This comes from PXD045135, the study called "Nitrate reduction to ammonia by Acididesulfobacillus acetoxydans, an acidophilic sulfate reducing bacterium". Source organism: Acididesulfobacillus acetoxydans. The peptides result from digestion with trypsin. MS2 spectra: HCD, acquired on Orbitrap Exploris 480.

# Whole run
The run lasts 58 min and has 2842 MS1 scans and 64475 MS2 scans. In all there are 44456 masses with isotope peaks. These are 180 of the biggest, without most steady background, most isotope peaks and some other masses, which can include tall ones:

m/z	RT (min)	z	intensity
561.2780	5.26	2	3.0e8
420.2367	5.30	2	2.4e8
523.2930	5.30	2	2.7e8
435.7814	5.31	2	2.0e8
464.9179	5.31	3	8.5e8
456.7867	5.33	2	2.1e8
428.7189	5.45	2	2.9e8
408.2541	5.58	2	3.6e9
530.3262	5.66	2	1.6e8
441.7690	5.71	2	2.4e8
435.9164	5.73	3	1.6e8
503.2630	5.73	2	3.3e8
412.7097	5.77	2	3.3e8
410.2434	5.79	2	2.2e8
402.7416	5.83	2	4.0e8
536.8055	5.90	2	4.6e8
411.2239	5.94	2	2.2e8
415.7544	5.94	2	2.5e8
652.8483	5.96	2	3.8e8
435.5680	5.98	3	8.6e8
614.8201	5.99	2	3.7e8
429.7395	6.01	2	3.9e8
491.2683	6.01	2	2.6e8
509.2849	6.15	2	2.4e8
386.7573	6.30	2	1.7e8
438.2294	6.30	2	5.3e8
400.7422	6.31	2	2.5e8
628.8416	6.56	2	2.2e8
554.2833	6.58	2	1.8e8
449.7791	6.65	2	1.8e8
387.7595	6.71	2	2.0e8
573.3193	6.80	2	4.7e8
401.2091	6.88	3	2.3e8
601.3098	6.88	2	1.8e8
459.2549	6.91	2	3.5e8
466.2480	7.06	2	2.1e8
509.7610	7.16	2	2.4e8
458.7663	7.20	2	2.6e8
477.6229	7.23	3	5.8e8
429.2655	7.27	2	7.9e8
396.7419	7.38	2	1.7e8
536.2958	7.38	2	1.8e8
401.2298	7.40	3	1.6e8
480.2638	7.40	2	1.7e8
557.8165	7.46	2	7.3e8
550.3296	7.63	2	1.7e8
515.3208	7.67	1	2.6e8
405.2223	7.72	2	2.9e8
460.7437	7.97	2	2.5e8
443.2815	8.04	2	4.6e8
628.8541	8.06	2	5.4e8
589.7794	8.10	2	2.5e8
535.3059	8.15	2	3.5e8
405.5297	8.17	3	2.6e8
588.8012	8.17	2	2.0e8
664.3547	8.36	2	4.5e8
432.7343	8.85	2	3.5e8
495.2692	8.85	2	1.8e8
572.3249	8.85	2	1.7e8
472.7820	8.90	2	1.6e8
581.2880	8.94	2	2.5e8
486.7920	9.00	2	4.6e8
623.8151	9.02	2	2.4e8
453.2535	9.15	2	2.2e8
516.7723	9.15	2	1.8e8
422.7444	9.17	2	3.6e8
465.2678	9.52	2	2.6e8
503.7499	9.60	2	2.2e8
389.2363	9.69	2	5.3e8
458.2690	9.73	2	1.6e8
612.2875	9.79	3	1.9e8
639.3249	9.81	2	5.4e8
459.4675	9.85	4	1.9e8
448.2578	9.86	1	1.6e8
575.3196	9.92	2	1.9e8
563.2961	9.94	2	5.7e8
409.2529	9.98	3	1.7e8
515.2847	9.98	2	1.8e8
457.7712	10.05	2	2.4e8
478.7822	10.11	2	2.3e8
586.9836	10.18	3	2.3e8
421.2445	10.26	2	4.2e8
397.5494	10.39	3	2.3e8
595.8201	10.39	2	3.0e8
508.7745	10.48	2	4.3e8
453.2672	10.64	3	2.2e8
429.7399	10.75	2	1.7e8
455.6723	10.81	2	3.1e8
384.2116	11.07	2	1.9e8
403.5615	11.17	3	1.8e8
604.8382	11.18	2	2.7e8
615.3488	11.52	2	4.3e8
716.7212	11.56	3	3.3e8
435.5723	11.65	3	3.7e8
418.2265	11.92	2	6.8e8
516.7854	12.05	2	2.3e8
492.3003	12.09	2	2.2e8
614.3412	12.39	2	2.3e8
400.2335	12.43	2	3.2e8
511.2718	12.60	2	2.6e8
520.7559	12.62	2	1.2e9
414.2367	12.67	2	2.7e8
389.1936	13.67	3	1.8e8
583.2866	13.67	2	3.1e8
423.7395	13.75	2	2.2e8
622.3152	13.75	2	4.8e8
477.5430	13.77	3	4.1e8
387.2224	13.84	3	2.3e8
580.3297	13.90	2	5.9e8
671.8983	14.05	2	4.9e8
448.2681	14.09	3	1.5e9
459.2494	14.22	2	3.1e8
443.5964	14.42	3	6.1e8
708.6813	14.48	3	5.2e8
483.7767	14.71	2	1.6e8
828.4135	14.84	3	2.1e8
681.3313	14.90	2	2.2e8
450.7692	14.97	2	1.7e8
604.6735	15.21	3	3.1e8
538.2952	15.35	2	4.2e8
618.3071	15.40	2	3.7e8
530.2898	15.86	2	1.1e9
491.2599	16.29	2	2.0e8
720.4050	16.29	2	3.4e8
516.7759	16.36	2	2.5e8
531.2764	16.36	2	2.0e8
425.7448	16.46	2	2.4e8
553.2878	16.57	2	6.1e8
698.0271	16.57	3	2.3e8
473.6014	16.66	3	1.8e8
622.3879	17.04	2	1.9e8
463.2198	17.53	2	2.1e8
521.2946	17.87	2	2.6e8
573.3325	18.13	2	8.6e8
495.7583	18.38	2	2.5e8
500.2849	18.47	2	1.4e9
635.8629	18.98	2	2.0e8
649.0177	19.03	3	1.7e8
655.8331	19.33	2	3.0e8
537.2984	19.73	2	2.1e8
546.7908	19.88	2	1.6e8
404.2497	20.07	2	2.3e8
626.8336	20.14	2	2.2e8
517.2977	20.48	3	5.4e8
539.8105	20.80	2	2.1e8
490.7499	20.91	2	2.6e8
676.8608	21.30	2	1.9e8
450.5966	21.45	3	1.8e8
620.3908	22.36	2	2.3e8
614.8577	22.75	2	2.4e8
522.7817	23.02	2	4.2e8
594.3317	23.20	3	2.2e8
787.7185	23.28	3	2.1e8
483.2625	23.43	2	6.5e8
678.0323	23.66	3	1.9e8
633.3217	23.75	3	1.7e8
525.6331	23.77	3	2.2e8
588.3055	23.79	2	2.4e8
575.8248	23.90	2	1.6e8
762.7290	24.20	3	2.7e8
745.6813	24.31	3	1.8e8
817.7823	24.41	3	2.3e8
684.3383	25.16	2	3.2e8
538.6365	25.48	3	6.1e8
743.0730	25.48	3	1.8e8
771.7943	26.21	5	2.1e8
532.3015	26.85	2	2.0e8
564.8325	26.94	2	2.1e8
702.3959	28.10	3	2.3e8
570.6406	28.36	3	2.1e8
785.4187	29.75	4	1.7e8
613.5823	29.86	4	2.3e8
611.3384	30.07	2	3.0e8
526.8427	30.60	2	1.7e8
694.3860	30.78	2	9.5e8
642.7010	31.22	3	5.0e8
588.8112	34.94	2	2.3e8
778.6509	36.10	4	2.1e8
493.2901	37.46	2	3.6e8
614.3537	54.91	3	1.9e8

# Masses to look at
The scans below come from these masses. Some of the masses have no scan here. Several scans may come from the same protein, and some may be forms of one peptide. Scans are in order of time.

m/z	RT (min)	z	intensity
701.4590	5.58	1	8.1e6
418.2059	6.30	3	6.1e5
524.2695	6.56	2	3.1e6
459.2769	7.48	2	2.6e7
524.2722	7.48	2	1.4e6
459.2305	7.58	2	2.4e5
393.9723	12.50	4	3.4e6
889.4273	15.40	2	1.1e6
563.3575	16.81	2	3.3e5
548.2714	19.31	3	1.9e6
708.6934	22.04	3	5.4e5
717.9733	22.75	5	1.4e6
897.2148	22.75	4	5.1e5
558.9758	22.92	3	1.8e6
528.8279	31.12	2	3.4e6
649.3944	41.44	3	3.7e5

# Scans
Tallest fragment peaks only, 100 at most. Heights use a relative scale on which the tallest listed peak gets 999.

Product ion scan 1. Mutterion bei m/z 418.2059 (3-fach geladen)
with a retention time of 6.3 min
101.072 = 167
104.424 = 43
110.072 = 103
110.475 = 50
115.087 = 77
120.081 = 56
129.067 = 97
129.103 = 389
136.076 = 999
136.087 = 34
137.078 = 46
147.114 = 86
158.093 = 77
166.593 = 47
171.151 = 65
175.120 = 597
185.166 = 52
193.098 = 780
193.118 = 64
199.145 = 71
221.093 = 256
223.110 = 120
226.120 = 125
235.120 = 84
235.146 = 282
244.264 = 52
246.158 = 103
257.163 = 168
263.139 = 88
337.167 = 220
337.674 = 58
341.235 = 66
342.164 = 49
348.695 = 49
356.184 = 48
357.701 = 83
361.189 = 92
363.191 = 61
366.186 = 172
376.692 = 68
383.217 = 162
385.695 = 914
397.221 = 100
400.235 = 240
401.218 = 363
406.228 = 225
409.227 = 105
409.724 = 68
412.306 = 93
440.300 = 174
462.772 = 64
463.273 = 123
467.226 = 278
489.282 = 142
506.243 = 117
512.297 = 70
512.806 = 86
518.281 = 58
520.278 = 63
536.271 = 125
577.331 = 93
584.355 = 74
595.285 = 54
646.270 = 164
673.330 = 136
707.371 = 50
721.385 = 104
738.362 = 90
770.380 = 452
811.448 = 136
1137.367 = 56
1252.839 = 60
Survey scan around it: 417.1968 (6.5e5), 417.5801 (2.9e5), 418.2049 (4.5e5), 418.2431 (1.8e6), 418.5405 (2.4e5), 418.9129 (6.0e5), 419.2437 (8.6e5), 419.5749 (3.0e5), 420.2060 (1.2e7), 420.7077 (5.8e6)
Annotation: 110.07: imm(H), 136.08: imm(Y), 137.08: imm(Y) isotope, 158.09: y1-NH3, 175.12: y1, 193.10: a2, 221.09: b2, 235.12: int(PH), 235.15: int(YV-CO), 246.16: y2, 263.14: int(YV), 337.17: y5 2+, 366.19: y3-NH3, 383.22: y3, 385.70: y6 2+, 467.23: y7 2+, 536.27: y4, 673.33: y5, 770.38: y6
Peptide candidates:
1. GYVYPHH[+15.9949]HAR | about even
2. GYVYPH[+15.9949]HHAR | less likely

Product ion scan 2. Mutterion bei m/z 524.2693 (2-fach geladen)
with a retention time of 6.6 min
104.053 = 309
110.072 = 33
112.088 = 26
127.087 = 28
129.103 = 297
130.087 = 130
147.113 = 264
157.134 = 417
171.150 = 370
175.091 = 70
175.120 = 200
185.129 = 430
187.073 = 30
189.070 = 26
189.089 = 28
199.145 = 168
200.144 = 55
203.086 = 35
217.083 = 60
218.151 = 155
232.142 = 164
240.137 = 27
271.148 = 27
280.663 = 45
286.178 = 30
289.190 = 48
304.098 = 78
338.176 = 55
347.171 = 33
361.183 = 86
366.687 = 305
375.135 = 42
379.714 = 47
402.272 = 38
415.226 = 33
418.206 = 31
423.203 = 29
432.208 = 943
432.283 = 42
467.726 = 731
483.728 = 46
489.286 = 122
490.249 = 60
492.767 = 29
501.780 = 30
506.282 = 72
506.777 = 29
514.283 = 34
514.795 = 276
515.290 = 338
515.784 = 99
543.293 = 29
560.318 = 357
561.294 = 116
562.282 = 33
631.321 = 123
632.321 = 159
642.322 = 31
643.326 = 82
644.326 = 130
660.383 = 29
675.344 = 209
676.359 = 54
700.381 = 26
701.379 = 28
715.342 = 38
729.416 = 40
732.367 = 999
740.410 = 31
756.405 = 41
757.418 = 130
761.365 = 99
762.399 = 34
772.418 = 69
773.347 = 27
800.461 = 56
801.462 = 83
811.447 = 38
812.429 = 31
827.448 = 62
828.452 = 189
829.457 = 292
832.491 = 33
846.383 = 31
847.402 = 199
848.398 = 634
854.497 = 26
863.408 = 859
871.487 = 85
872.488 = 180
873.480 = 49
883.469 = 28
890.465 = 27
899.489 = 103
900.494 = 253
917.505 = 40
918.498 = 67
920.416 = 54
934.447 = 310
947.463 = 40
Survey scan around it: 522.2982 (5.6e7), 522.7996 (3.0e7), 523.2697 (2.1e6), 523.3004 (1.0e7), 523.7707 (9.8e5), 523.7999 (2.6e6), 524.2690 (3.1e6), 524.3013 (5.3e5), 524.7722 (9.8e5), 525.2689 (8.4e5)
Annotation: 104.05: imm(M), 112.09: imm(R-NH3), 157.13: a2, 175.09: int(AM-CO), 175.12: y1, 185.13: b2, 187.07: int(DA), 189.07: int(MG), 203.09: int(AM), 232.14: y2, 280.66: y5 2+, 304.10: int(MGD), 338.18: y6 2+, 361.18: y3, 366.69: y7 2+, 375.14: int(AMGD), 423.20: y8-H2O 2+, 432.21: y8 2+, 467.73: y9 2+, 543.29: y5-NH3, 560.32: y5, 675.34: y6, 715.34: y7-NH3, 732.37: y7, 846.38: y8-NH3, 863.41: y8, 934.45: y9
Peptide candidates:
1. LAMGDAKEGR | almost certain
Likely also present: VVSEAAAAGDR (2+), giving 199.15: b2, 286.18: b3, 347.17: y3, 418.21: y4, 631.32: y7

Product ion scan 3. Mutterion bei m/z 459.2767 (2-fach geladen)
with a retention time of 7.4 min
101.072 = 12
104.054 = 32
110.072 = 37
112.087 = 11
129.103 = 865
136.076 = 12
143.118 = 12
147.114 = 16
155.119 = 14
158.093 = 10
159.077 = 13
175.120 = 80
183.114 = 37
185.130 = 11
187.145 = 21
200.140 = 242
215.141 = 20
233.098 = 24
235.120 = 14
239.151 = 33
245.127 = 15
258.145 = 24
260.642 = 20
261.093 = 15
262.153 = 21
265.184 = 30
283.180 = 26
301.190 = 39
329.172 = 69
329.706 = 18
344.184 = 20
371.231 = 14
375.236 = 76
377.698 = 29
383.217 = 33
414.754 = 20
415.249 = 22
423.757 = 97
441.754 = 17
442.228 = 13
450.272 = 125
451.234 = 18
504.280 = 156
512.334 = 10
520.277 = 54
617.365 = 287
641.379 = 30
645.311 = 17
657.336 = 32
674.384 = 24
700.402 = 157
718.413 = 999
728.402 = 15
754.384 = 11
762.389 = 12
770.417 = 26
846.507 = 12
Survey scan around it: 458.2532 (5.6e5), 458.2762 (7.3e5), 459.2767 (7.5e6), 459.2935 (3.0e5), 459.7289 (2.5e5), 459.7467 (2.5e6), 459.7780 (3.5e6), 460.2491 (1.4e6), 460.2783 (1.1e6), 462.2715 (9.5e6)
Annotation: 112.09: imm(R-NH3), 158.09: y1-NH3, 175.12: y1, 183.11: b2-NH3, 187.15: int(TL-CO), 200.14: b2, 215.14: int(TL), 245.13: y2-NH3, 262.15: y2, 283.18: b3-H2O, 301.19: b3, 344.18: int(TLE), 375.24: y3, 414.75: y7-H2O 2+, 415.25: y7-NH3 2+, 423.76: y7 2+, 450.27: precursor-H2O 2+, 504.28: y4, 617.37: y5, 700.40: y6-H2O, 718.41: y6, 846.51: y7
Peptide candidates:
1. AKTLEISR | almost certain

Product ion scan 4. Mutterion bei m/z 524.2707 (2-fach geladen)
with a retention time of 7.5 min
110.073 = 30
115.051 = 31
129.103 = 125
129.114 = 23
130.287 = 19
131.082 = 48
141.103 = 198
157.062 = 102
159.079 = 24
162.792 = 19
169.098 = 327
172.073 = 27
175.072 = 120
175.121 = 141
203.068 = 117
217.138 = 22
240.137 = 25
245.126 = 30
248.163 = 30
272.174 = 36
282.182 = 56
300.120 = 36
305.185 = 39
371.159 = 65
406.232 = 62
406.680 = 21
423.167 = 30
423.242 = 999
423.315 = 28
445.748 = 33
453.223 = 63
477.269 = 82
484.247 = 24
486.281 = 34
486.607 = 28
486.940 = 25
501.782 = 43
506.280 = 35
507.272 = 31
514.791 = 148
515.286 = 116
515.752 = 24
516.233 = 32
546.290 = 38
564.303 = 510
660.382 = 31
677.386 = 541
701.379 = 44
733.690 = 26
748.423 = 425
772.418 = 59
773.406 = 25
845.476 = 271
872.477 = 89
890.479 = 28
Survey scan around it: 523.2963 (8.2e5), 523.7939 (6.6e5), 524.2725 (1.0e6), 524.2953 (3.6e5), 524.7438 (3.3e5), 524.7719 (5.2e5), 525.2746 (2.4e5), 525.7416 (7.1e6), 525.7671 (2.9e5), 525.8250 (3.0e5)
Annotation: 129.10: y1-H2O, 131.08: int(SA-CO), 141.10: int(PA-CO), 159.08: int(SA), 169.10: int(PA), 175.07: a2, 203.07: b2, 248.16: y2, 282.18: int(PAI), 300.12: b3, 305.19: y3, 371.16: b4, 406.23: y4, 423.24: y9 2+, 477.27: y5, 484.25: b5, 546.29: y6-H2O, 564.30: y6, 677.39: y7, 748.42: y8, 845.48: y9
Peptide candidates:
1. SDPAISATGTK | almost certain

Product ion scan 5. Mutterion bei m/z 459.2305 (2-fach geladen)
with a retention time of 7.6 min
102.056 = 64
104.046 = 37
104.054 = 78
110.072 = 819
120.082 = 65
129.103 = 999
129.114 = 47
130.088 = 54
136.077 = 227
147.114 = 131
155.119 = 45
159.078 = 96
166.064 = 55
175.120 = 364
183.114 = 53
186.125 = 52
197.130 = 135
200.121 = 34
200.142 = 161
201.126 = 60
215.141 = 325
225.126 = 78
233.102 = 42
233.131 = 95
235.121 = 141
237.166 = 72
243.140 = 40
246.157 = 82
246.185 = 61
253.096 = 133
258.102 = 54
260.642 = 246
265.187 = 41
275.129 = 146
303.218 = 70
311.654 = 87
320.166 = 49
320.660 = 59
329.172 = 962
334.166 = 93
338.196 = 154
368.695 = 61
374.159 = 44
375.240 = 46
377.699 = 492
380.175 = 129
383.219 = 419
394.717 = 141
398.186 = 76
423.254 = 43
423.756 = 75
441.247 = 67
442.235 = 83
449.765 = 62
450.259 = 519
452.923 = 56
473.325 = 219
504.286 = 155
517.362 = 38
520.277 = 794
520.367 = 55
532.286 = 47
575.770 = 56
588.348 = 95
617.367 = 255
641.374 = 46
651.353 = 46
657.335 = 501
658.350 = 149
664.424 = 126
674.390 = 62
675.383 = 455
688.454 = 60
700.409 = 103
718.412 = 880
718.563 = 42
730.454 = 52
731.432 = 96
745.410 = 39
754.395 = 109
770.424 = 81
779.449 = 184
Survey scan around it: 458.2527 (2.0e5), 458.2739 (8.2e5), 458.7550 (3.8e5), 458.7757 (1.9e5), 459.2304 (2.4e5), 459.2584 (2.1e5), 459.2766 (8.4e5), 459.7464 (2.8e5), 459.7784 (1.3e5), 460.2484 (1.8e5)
Annotation: 110.07: imm(H), 129.11: imm(R), 136.08: imm(Y), 175.12: y1, 233.13: a2, 246.16: y2, 260.64: y4 2+, 320.66: y5-NH3 2+, 329.17: y5 2+, 377.70: y6 2+, 380.18: b3-H2O, 383.22: y3, 398.19: b3, 520.28: y4, 657.34: y5, 754.40: y6
Peptide candidates:
1. YPHHHAR | almost certain

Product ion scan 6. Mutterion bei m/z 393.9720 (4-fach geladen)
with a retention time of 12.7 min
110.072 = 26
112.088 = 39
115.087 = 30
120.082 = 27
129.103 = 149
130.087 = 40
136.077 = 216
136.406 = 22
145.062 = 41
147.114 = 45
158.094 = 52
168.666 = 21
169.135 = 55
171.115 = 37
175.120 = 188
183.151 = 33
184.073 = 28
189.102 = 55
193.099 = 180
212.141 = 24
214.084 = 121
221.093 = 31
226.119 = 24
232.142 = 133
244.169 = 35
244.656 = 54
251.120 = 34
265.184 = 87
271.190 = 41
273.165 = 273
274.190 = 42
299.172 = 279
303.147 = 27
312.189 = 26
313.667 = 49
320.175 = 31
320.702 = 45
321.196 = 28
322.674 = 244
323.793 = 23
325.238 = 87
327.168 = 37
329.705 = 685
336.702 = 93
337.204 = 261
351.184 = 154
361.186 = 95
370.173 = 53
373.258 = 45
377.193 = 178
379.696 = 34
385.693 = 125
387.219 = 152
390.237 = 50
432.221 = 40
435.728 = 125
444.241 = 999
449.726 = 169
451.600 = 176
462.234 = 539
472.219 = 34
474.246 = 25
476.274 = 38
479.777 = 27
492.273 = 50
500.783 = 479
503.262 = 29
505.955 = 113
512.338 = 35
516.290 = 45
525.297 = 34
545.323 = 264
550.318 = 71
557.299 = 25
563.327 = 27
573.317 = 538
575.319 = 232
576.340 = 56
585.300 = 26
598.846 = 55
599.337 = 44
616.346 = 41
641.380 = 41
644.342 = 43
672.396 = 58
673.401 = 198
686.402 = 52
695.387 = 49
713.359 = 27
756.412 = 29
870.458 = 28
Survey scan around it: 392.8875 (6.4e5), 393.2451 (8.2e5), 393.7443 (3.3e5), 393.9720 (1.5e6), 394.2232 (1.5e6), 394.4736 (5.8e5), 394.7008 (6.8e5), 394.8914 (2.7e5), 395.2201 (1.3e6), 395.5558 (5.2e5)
Annotation: 112.09: imm(R-NH3), 136.08: imm(Y), 158.09: y1-NH3, 175.12: y1, 189.10: b3 2+, 193.10: a2, 221.09: b2, 265.18: y4 2+, 274.19: y2, 320.18: int(YR), 320.70: y5-H2O 2+, 329.71: y5 2+, 373.26: y3, 377.19: b3, 387.22: y6 2+, 435.73: y7-NH3 2+, 444.24: y7 2+, 449.73: b8-NH3 2+, 451.60: y11 3+, 474.25: b4, 492.27: y8-NH3 2+, 500.78: y8 2+, 505.96: y12 3+, 512.34: y4-NH3, 545.32: a5, 550.32: y9 2+, 573.32: b5, 598.85: y10 2+, 641.38: y5-NH3, 686.40: b6, 756.41: y6-NH3
Peptide candidates:
1. GYRPVINDERVVR | almost certain

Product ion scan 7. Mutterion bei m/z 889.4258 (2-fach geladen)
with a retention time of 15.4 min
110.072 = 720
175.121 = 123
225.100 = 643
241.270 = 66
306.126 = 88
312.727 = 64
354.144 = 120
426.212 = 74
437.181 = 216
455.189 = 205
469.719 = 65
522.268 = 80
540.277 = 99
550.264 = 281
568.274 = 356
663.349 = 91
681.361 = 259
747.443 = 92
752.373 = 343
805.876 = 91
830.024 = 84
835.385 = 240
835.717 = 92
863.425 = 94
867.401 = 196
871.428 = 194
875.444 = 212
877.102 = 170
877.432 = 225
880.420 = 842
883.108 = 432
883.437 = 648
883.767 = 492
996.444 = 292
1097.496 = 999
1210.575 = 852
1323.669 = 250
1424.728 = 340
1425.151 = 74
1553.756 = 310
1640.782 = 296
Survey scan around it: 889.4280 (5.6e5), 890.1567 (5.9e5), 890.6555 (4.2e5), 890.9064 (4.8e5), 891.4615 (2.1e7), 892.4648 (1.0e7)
Annotation: 110.07: imm(H), 175.12: y1, 225.10: b2, 354.14: b3, 437.18: b4-H2O, 455.19: b4, 540.28: a5, 550.26: b5-H2O, 568.27: b5, 663.35: b6-H2O, 681.36: b6, 752.37: y6, 867.40: y7, 880.42: precursor-H2O 2+, 996.44: y8, 1097.50: y9, 1210.58: y10, 1323.67: y11, 1424.73: y12, 1553.76: y13, 1640.78: y14
Peptide candidates:
1. HSETIITEDYSQAQR | almost certain

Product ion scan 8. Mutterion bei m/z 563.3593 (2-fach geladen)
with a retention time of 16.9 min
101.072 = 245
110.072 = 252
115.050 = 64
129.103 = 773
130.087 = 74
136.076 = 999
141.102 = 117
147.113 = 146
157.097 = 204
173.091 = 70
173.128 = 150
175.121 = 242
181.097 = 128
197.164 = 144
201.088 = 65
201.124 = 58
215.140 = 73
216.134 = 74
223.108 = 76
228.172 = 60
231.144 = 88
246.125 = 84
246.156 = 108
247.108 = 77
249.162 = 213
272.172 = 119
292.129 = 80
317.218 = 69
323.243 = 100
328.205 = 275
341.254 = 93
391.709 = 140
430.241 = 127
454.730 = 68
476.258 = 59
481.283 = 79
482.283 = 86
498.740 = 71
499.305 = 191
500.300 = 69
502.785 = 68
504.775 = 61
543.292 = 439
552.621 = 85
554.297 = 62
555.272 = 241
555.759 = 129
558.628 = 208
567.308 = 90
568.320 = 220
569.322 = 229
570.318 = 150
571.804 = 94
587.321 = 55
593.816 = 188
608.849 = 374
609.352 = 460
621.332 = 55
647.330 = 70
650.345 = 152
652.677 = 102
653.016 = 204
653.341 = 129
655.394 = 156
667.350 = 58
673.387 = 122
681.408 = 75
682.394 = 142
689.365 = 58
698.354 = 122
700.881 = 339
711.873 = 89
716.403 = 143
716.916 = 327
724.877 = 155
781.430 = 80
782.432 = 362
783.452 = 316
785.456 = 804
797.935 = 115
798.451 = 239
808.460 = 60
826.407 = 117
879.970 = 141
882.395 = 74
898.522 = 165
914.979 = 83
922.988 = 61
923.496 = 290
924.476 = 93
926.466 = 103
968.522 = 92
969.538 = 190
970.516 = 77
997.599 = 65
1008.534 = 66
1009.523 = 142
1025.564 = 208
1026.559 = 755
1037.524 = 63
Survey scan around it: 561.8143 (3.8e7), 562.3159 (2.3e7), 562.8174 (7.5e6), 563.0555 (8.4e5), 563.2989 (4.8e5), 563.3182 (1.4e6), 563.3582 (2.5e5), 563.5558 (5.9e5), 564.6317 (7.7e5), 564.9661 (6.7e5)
Annotation: 175.12: y1, 228.17: b2, 323.24: b3-H2O, 341.25: b3, 499.31: y9 2+, 785.46: y7, 898.52: y8, 997.60: y9
Peptide candidates:
1. KVIPLSEAIR | highly likely

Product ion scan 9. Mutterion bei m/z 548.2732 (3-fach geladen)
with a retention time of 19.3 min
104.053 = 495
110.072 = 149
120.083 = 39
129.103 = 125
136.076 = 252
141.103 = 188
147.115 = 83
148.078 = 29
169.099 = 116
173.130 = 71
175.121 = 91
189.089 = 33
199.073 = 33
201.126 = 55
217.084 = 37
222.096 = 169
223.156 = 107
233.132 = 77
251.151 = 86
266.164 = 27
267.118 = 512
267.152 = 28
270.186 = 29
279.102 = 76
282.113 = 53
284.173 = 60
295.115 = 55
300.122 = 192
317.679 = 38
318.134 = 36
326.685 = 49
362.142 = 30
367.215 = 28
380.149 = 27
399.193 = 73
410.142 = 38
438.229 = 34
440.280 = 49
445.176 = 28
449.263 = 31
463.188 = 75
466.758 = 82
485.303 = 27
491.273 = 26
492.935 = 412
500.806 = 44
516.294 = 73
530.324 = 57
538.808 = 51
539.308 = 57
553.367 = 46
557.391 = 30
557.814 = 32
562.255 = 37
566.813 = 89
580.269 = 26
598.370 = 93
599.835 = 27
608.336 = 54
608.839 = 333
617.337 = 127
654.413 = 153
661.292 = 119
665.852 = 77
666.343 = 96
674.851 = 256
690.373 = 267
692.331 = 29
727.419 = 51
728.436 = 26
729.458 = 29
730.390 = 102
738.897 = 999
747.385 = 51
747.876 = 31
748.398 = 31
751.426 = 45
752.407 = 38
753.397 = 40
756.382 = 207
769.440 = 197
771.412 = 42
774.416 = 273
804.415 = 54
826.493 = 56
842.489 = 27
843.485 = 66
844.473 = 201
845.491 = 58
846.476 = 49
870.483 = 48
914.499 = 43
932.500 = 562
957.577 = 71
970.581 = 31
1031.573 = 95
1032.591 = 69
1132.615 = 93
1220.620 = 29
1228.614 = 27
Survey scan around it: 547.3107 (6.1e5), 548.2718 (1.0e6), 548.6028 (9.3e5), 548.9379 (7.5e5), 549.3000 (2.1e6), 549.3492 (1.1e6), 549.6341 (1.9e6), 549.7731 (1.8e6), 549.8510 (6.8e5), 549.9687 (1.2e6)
Annotation: 104.05: imm(M), 110.07: imm(H), 129.10: y1-H2O, 136.08: imm(Y), 147.12: y1, 173.13: int(TV-CO), 189.09: int(DT-CO), 199.07: int(DT-H2O), 201.13: int(TV), 217.08: int(DT), 266.16: y2-H2O, 267.12: a2, 267.15: y2-NH3, 279.10: int(YD), 284.17: y2, 295.12: b2, 300.12: int(DTT-H2O), 318.13: int(DTT), 380.15: int(YDT), 410.14: b3, 440.28: y3, 466.76: y7 2+, 516.29: y8 2+, 553.37: y4, 557.81: y9-H2O 2+, 566.81: y9 2+, 608.34: y10-H2O 2+, 617.34: y10 2+, 654.41: y5, 665.85: y11-H2O 2+, 666.34: y11-NH3 2+, 674.85: y11 2+, 747.39: y12-H2O 2+, 747.88: y12-NH3 2+, 751.43: y6-H2O, 752.41: y6-NH3, 756.38: y12 2+, 769.44: y6, 914.50: y7-H2O, 932.50: y7, 1031.57: y8, 1132.62: y9
Peptide candidates:
1. MYDTTVYDTLRHK | almost certain

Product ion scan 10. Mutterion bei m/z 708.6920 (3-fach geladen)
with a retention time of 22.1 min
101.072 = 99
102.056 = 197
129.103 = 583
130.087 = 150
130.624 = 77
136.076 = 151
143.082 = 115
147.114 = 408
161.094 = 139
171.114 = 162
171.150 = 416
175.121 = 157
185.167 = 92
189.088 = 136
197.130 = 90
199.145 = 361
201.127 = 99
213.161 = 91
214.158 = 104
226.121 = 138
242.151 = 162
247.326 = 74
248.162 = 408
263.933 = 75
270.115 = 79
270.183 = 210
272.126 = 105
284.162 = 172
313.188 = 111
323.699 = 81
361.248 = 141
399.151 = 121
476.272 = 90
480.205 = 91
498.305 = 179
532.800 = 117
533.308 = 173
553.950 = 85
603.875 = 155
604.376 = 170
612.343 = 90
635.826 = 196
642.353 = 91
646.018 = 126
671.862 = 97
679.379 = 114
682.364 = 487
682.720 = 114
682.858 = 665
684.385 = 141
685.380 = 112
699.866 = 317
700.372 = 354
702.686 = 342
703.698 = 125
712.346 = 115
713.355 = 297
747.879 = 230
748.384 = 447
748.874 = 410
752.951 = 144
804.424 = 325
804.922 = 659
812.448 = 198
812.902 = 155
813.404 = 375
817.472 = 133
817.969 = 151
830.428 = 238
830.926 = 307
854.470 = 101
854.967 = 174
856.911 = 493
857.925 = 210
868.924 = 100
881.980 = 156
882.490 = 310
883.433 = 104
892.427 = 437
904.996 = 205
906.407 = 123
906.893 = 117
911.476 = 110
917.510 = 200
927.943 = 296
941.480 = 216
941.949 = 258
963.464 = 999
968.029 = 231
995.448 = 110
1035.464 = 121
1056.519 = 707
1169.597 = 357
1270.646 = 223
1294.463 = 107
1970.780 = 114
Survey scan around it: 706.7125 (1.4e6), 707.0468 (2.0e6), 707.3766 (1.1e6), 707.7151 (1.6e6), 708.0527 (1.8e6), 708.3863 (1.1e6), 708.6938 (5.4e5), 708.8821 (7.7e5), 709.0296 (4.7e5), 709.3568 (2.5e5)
Annotation: 102.06: imm(E), 136.08: imm(Y), 171.15: a2, 175.12: y1, 199.15: b2, 242.15: int(VAA), 270.18: b3, 313.19: int(VAAA), 476.27: y3-H2O, 702.69: precursor-H2O 3+, 713.36: y13 2+, 748.87: y14 2+, 813.40: b10, 856.91: y16 2+, 883.43: y17-H2O 2+, 892.43: y17 2+, 927.94: y18 2+, 963.46: y19 2+, 995.45: y8-NH3
Peptide candidates:
1. VVAAASEAGGVVTNGMSEYRR | highly likely

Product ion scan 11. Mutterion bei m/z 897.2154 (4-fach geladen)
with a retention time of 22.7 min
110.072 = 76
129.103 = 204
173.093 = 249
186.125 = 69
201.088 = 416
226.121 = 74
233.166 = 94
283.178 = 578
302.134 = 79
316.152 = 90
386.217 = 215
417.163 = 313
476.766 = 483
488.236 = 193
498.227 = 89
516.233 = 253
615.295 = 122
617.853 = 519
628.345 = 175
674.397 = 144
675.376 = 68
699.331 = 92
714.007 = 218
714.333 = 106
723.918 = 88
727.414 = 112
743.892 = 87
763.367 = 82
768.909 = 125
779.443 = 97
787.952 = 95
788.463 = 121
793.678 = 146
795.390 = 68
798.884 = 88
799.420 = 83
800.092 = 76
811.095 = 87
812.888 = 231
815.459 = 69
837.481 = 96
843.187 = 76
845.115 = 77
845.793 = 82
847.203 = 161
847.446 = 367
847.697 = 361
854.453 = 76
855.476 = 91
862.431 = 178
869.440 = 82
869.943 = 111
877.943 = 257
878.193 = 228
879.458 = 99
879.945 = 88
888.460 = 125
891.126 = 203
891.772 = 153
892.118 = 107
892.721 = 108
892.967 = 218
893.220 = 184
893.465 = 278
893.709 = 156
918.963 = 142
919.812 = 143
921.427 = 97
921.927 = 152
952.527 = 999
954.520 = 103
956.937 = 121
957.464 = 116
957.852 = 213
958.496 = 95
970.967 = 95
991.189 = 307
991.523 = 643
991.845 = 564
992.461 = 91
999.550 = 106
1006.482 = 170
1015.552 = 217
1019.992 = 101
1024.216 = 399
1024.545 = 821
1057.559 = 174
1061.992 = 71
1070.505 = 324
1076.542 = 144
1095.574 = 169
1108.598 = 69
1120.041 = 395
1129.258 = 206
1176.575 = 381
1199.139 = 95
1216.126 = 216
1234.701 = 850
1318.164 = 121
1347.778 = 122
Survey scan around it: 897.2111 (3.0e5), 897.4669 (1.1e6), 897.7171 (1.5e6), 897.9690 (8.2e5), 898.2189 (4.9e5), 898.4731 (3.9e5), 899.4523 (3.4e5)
Annotation: 110.07: imm(H), 173.09: a2, 186.13: int(GK), 201.09: b2, 226.12: int(PQ), 283.18: int(PGK), 302.13: b3, 316.15: int(TDV), 386.22: y4, 417.16: b4, 476.77: y9 2+, 488.24: a5, 498.23: b5-H2O, 516.23: b5, 615.30: b6, 617.85: y12 2+, 628.35: y6, 674.40: y13 2+, 714.01: b19 3+, 723.92: y14 2+, 727.41: y7, 779.44: y15-NH3 2+, 787.95: y15 2+, 795.39: b14 2+, 799.42: y22 3+, 837.48: y16 2+, 845.12: y23 3+, 855.48: y8, 879.46: y32 4+, 892.72: precursor-H2O 4+, 892.97: precursor-NH3 4+, 893.22: precursor-NH3 4+ isotope, 893.47: precursor-NH3 4+ 2nd isotope, 893.71: precursor-NH3 4+ 3rd isotope, 919.81: y25 3+, 921.43: b16 2+, 921.93: b16 2+ isotope, 952.53: y9, 956.94: b17 2+, 991.19: y27 3+, 991.52: y27 3+ isotope, 1006.48: b18 2+, 1024.22: y28 3+, 1024.55: b28 3+, 1061.99: b19-NH3 2+, 1070.51: b19 2+, 1095.57: y30 3+, 1120.04: b20 2+, 1129.26: y31 3+, 1176.58: b21 2+, 1234.70: y12, 1347.78: y13
Peptide candidates:
1. AETDVVTISHHHFDHDAVQVLPGKPQVIEGPGR | almost certain

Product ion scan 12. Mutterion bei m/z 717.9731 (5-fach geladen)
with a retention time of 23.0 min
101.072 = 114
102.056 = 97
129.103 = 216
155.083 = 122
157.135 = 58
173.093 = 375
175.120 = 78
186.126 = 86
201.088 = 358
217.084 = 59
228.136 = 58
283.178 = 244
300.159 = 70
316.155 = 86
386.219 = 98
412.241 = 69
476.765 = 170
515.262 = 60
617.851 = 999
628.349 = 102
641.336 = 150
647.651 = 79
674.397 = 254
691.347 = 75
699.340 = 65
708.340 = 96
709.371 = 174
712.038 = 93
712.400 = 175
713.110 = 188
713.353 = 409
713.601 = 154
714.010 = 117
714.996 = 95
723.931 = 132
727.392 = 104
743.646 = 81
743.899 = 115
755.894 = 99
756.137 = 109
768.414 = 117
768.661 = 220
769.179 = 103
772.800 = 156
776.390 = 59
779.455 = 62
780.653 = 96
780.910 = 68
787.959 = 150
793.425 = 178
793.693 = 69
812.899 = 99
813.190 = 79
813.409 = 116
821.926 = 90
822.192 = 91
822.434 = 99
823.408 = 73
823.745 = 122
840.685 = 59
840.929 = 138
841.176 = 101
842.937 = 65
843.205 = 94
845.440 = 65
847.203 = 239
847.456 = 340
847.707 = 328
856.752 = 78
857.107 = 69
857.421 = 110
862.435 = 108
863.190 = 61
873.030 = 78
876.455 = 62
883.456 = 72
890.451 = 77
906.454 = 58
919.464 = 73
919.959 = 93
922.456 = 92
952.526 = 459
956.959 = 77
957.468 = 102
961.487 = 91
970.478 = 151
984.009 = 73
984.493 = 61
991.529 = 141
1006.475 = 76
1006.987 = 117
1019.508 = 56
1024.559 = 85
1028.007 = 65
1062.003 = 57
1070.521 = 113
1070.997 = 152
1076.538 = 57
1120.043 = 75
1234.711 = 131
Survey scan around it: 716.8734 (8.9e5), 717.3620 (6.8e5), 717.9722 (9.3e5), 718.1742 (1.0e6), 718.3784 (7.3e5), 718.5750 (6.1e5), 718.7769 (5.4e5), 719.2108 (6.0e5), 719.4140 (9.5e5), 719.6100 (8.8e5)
The same neutral mass as scan 11, at another charge and at about the same time. Shared peaks include that scan's y6, y9, y9 2+, y12, y12 2+, y13 2+, y14 2+ and y15 2+.
Annotation: 101.07: imm(Q), 102.06: imm(E), 173.09: a2, 175.12: y1, 201.09: b2, 283.18: int(PGK), 300.16: int(IEG), 316.16: int(TDV), 386.22: y4, 412.24: y12 3+, 476.77: y9 2+, 515.26: y5, 617.85: y12 2+, 628.35: y6, 674.40: y13 2+, 714.01: b19 3+, 723.93: y14 2+, 779.46: y15-NH3 2+, 787.96: y15 2+, 873.03: y17 2+, 952.53: y9, 956.96: b17 2+, 957.47: b17 2+ isotope, 1006.48: b18 2+, 1062.00: b19-NH3 2+, 1070.52: b19 2+, 1120.04: b20 2+, 1234.71: y12
Peptide candidates:
1. AETDVVTISHHHFDHDAVQVLPGKPQVIEGPGR | highly likely

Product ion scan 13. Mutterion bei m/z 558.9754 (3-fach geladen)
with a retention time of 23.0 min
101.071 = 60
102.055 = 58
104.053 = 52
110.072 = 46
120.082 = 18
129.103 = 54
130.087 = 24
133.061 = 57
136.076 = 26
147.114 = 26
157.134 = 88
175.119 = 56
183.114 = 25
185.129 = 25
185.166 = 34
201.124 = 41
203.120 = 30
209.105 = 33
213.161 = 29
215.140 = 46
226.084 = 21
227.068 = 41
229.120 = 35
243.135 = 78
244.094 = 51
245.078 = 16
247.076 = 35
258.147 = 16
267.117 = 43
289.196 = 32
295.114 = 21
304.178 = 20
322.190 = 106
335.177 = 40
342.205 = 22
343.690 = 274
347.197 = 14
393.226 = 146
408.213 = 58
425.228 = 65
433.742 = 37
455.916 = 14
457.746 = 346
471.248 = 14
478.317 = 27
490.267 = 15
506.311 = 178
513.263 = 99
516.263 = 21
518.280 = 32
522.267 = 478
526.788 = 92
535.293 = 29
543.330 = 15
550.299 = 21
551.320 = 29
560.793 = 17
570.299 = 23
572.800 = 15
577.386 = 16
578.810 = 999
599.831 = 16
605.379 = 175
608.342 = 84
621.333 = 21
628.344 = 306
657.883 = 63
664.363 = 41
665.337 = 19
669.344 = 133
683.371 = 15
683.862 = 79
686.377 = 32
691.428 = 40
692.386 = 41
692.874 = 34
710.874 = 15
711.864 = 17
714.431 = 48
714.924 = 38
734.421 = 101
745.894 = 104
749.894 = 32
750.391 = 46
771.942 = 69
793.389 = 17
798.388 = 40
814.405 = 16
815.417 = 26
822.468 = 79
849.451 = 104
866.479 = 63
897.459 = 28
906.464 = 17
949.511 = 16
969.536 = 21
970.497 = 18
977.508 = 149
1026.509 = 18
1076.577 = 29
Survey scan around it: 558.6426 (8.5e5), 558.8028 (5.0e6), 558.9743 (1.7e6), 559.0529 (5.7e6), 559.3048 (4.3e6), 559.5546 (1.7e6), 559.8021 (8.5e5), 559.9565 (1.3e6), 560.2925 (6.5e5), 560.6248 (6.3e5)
Annotation: 102.06: imm(E), 104.05: imm(M), 175.12: y1, 247.08: b2, 551.32: y9 2+, 599.83: y10-NH3 2+, 608.34: y10 2+, 657.88: y11 2+, 714.43: y12 2+, 750.39: b13 2+, 771.94: y13 2+
Peptide candidates:
1. MDLVNSKELLERAR as its M+1 isotope | about even
Likely also present: AIHALVEDQVLEVEPGRNSR (4+), giving 185.13: b2, 322.19: b3, 393.23: b4, 506.31: b5, 605.38: b6, 734.42: b7, 815.42: y7, 849.45: b8, 977.51: b9, 1076.58: b10

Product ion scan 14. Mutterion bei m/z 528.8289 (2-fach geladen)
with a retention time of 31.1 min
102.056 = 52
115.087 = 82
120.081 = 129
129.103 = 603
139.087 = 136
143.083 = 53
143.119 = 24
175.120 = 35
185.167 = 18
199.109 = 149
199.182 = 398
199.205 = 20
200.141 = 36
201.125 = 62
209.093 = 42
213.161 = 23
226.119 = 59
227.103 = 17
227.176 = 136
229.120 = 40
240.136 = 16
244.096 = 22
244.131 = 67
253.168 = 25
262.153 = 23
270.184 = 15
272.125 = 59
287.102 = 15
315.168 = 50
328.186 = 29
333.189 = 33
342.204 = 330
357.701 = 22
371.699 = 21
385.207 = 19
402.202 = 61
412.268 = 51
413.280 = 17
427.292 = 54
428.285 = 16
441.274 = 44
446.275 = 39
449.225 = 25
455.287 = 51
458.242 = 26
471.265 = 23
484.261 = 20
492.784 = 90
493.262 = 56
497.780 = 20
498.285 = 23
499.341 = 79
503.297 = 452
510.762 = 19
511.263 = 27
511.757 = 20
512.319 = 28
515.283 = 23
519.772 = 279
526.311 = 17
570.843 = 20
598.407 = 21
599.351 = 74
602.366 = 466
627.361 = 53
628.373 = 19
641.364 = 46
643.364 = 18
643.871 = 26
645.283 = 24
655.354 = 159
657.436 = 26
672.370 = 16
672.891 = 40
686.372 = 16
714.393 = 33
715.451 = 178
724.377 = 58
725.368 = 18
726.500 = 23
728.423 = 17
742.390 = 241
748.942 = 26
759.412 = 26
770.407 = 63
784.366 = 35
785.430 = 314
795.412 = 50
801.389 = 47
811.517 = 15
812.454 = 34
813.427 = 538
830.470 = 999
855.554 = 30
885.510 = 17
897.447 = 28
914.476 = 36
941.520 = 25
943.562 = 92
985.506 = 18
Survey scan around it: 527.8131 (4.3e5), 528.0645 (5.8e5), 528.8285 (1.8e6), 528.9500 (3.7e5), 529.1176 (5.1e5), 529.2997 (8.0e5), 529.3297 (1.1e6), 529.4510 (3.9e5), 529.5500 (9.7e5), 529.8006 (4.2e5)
Annotation: 175.12: y1, 199.18: a2, 227.18: b2, 262.15: y2, 270.18: int(IVG), 328.19: int(DIV), 333.19: y3, 342.20: b3, 385.21: int(DIVG), 427.29: a4, 441.27: int(LDIV), 446.28: y4, 455.29: b4, 503.30: y5, 602.37: y6, 715.45: y7, 830.47: y8, 943.56: y9
Peptide candidates:
1. LLDIVGLASR | almost certain
Likely also present: LRLEEEFGGEVEKVPVKR (4+), giving 499.34: y4, 512.32: b4, 598.41: y5, 641.36: b5, 726.50: y6, 770.41: b6

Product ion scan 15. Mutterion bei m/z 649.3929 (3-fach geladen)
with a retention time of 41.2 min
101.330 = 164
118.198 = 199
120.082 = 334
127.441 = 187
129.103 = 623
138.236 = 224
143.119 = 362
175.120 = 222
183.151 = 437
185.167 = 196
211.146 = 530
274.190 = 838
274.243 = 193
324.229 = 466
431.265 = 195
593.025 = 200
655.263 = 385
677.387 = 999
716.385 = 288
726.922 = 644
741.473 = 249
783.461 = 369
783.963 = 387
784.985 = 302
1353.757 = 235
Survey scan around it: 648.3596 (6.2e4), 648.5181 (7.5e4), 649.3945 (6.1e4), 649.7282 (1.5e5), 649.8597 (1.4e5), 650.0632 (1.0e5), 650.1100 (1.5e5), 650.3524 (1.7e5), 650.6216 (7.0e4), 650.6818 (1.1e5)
Annotation: 143.12: a2, 175.12: y1, 183.15: int(IP-CO), 211.15: int(IP), 274.19: y2, 324.23: int(IPL), 677.39: y12 2+, 716.39: y6, 726.92: y13 2+, 783.46: y14 2+, 783.96: y14 2+ isotope, 1353.76: y12
Peptide candidates:
1. GIPLIVPIGLEKMVPDVR | highly likely

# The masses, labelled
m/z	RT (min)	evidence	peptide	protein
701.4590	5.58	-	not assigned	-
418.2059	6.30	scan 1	GYVYPHH[+15.9949]HAR (uncertain)	N-acyl-L-amino acid amidohydrolase (A0A8S0X6S2), if the peptide is right
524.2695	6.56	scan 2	LAMGDAKEGR	Selenium-dependent hydroxylase accessory protein YqeC (A0A8S0W256)
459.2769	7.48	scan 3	AKTLEISR	Beta-lactamase superfamily domain protein (A0A8S0XBM9)
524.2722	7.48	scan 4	SDPAISATGTK	ABC transporter (A0A8S0W2V7)
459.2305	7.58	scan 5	YPHHHAR	N-acyl-L-amino acid amidohydrolase (A0A8S0X6S2)
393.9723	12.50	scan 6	GYRPVINDERVVR	N-acyl-L-amino acid amidohydrolase (A0A8S0X6S2)
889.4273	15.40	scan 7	HSETIITEDYSQAQR	proA
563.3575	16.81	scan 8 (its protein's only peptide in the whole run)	KVIPLSEAIR	3-oxoadipate CoA-transferase subunit A (A0A8S0XBD6) (rests on one peptide)
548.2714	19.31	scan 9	MYDTTVYDTLRHK	Heavy-metal chelation domain protein (A0A8S0W6L2)
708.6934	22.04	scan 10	VVAAASEAGGVVTNGMSEYRR	FAD dependent oxidoreductase (A0A8S0WWK6)
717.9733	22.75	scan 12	AETDVVTISHHHFDHDAVQVLPGKPQVIEGPGR	Beta-lactamase superfamily domain protein (A0A8S0XBM9)
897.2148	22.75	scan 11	AETDVVTISHHHFDHDAVQVLPGKPQVIEGPGR	Beta-lactamase superfamily domain protein (A0A8S0XBM9)
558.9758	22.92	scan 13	MDLVNSKELLERAR as its M+1 isotope (uncertain)	D-tagatose-1,6-bisphosphate aldolase subunit GatY (A0A8S0W2R3), if the peptide is right
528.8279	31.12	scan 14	LLDIVGLASR	ABC transporter (A0A8S0W2V7)
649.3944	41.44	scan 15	GIPLIVPIGLEKMVPDVR	Uncharacterized protein (A0A8S0WPB7)

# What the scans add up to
- Scans 3, 11 and 12: 2 peptides of Beta-lactamase superfamily domain protein (DEACI_2093, A0A8S0XBM9). These scans cover residues 37-69 and 189-196 of its 215 residues.
- Scans 4 and 14: 2 peptides of ABC transporter (DEACI_1386, A0A8S0W2V7). These scans cover residues 2-12 and 168-177 of its 377 residues.
- Scans 5 and 6: 2 peptides of N-acyl-L-amino acid amidohydrolase (DEACI_0801, A0A8S0X6S2). These scans cover residues 348-360 and 412-418 of its 445 residues. Scan 1 may belong here too.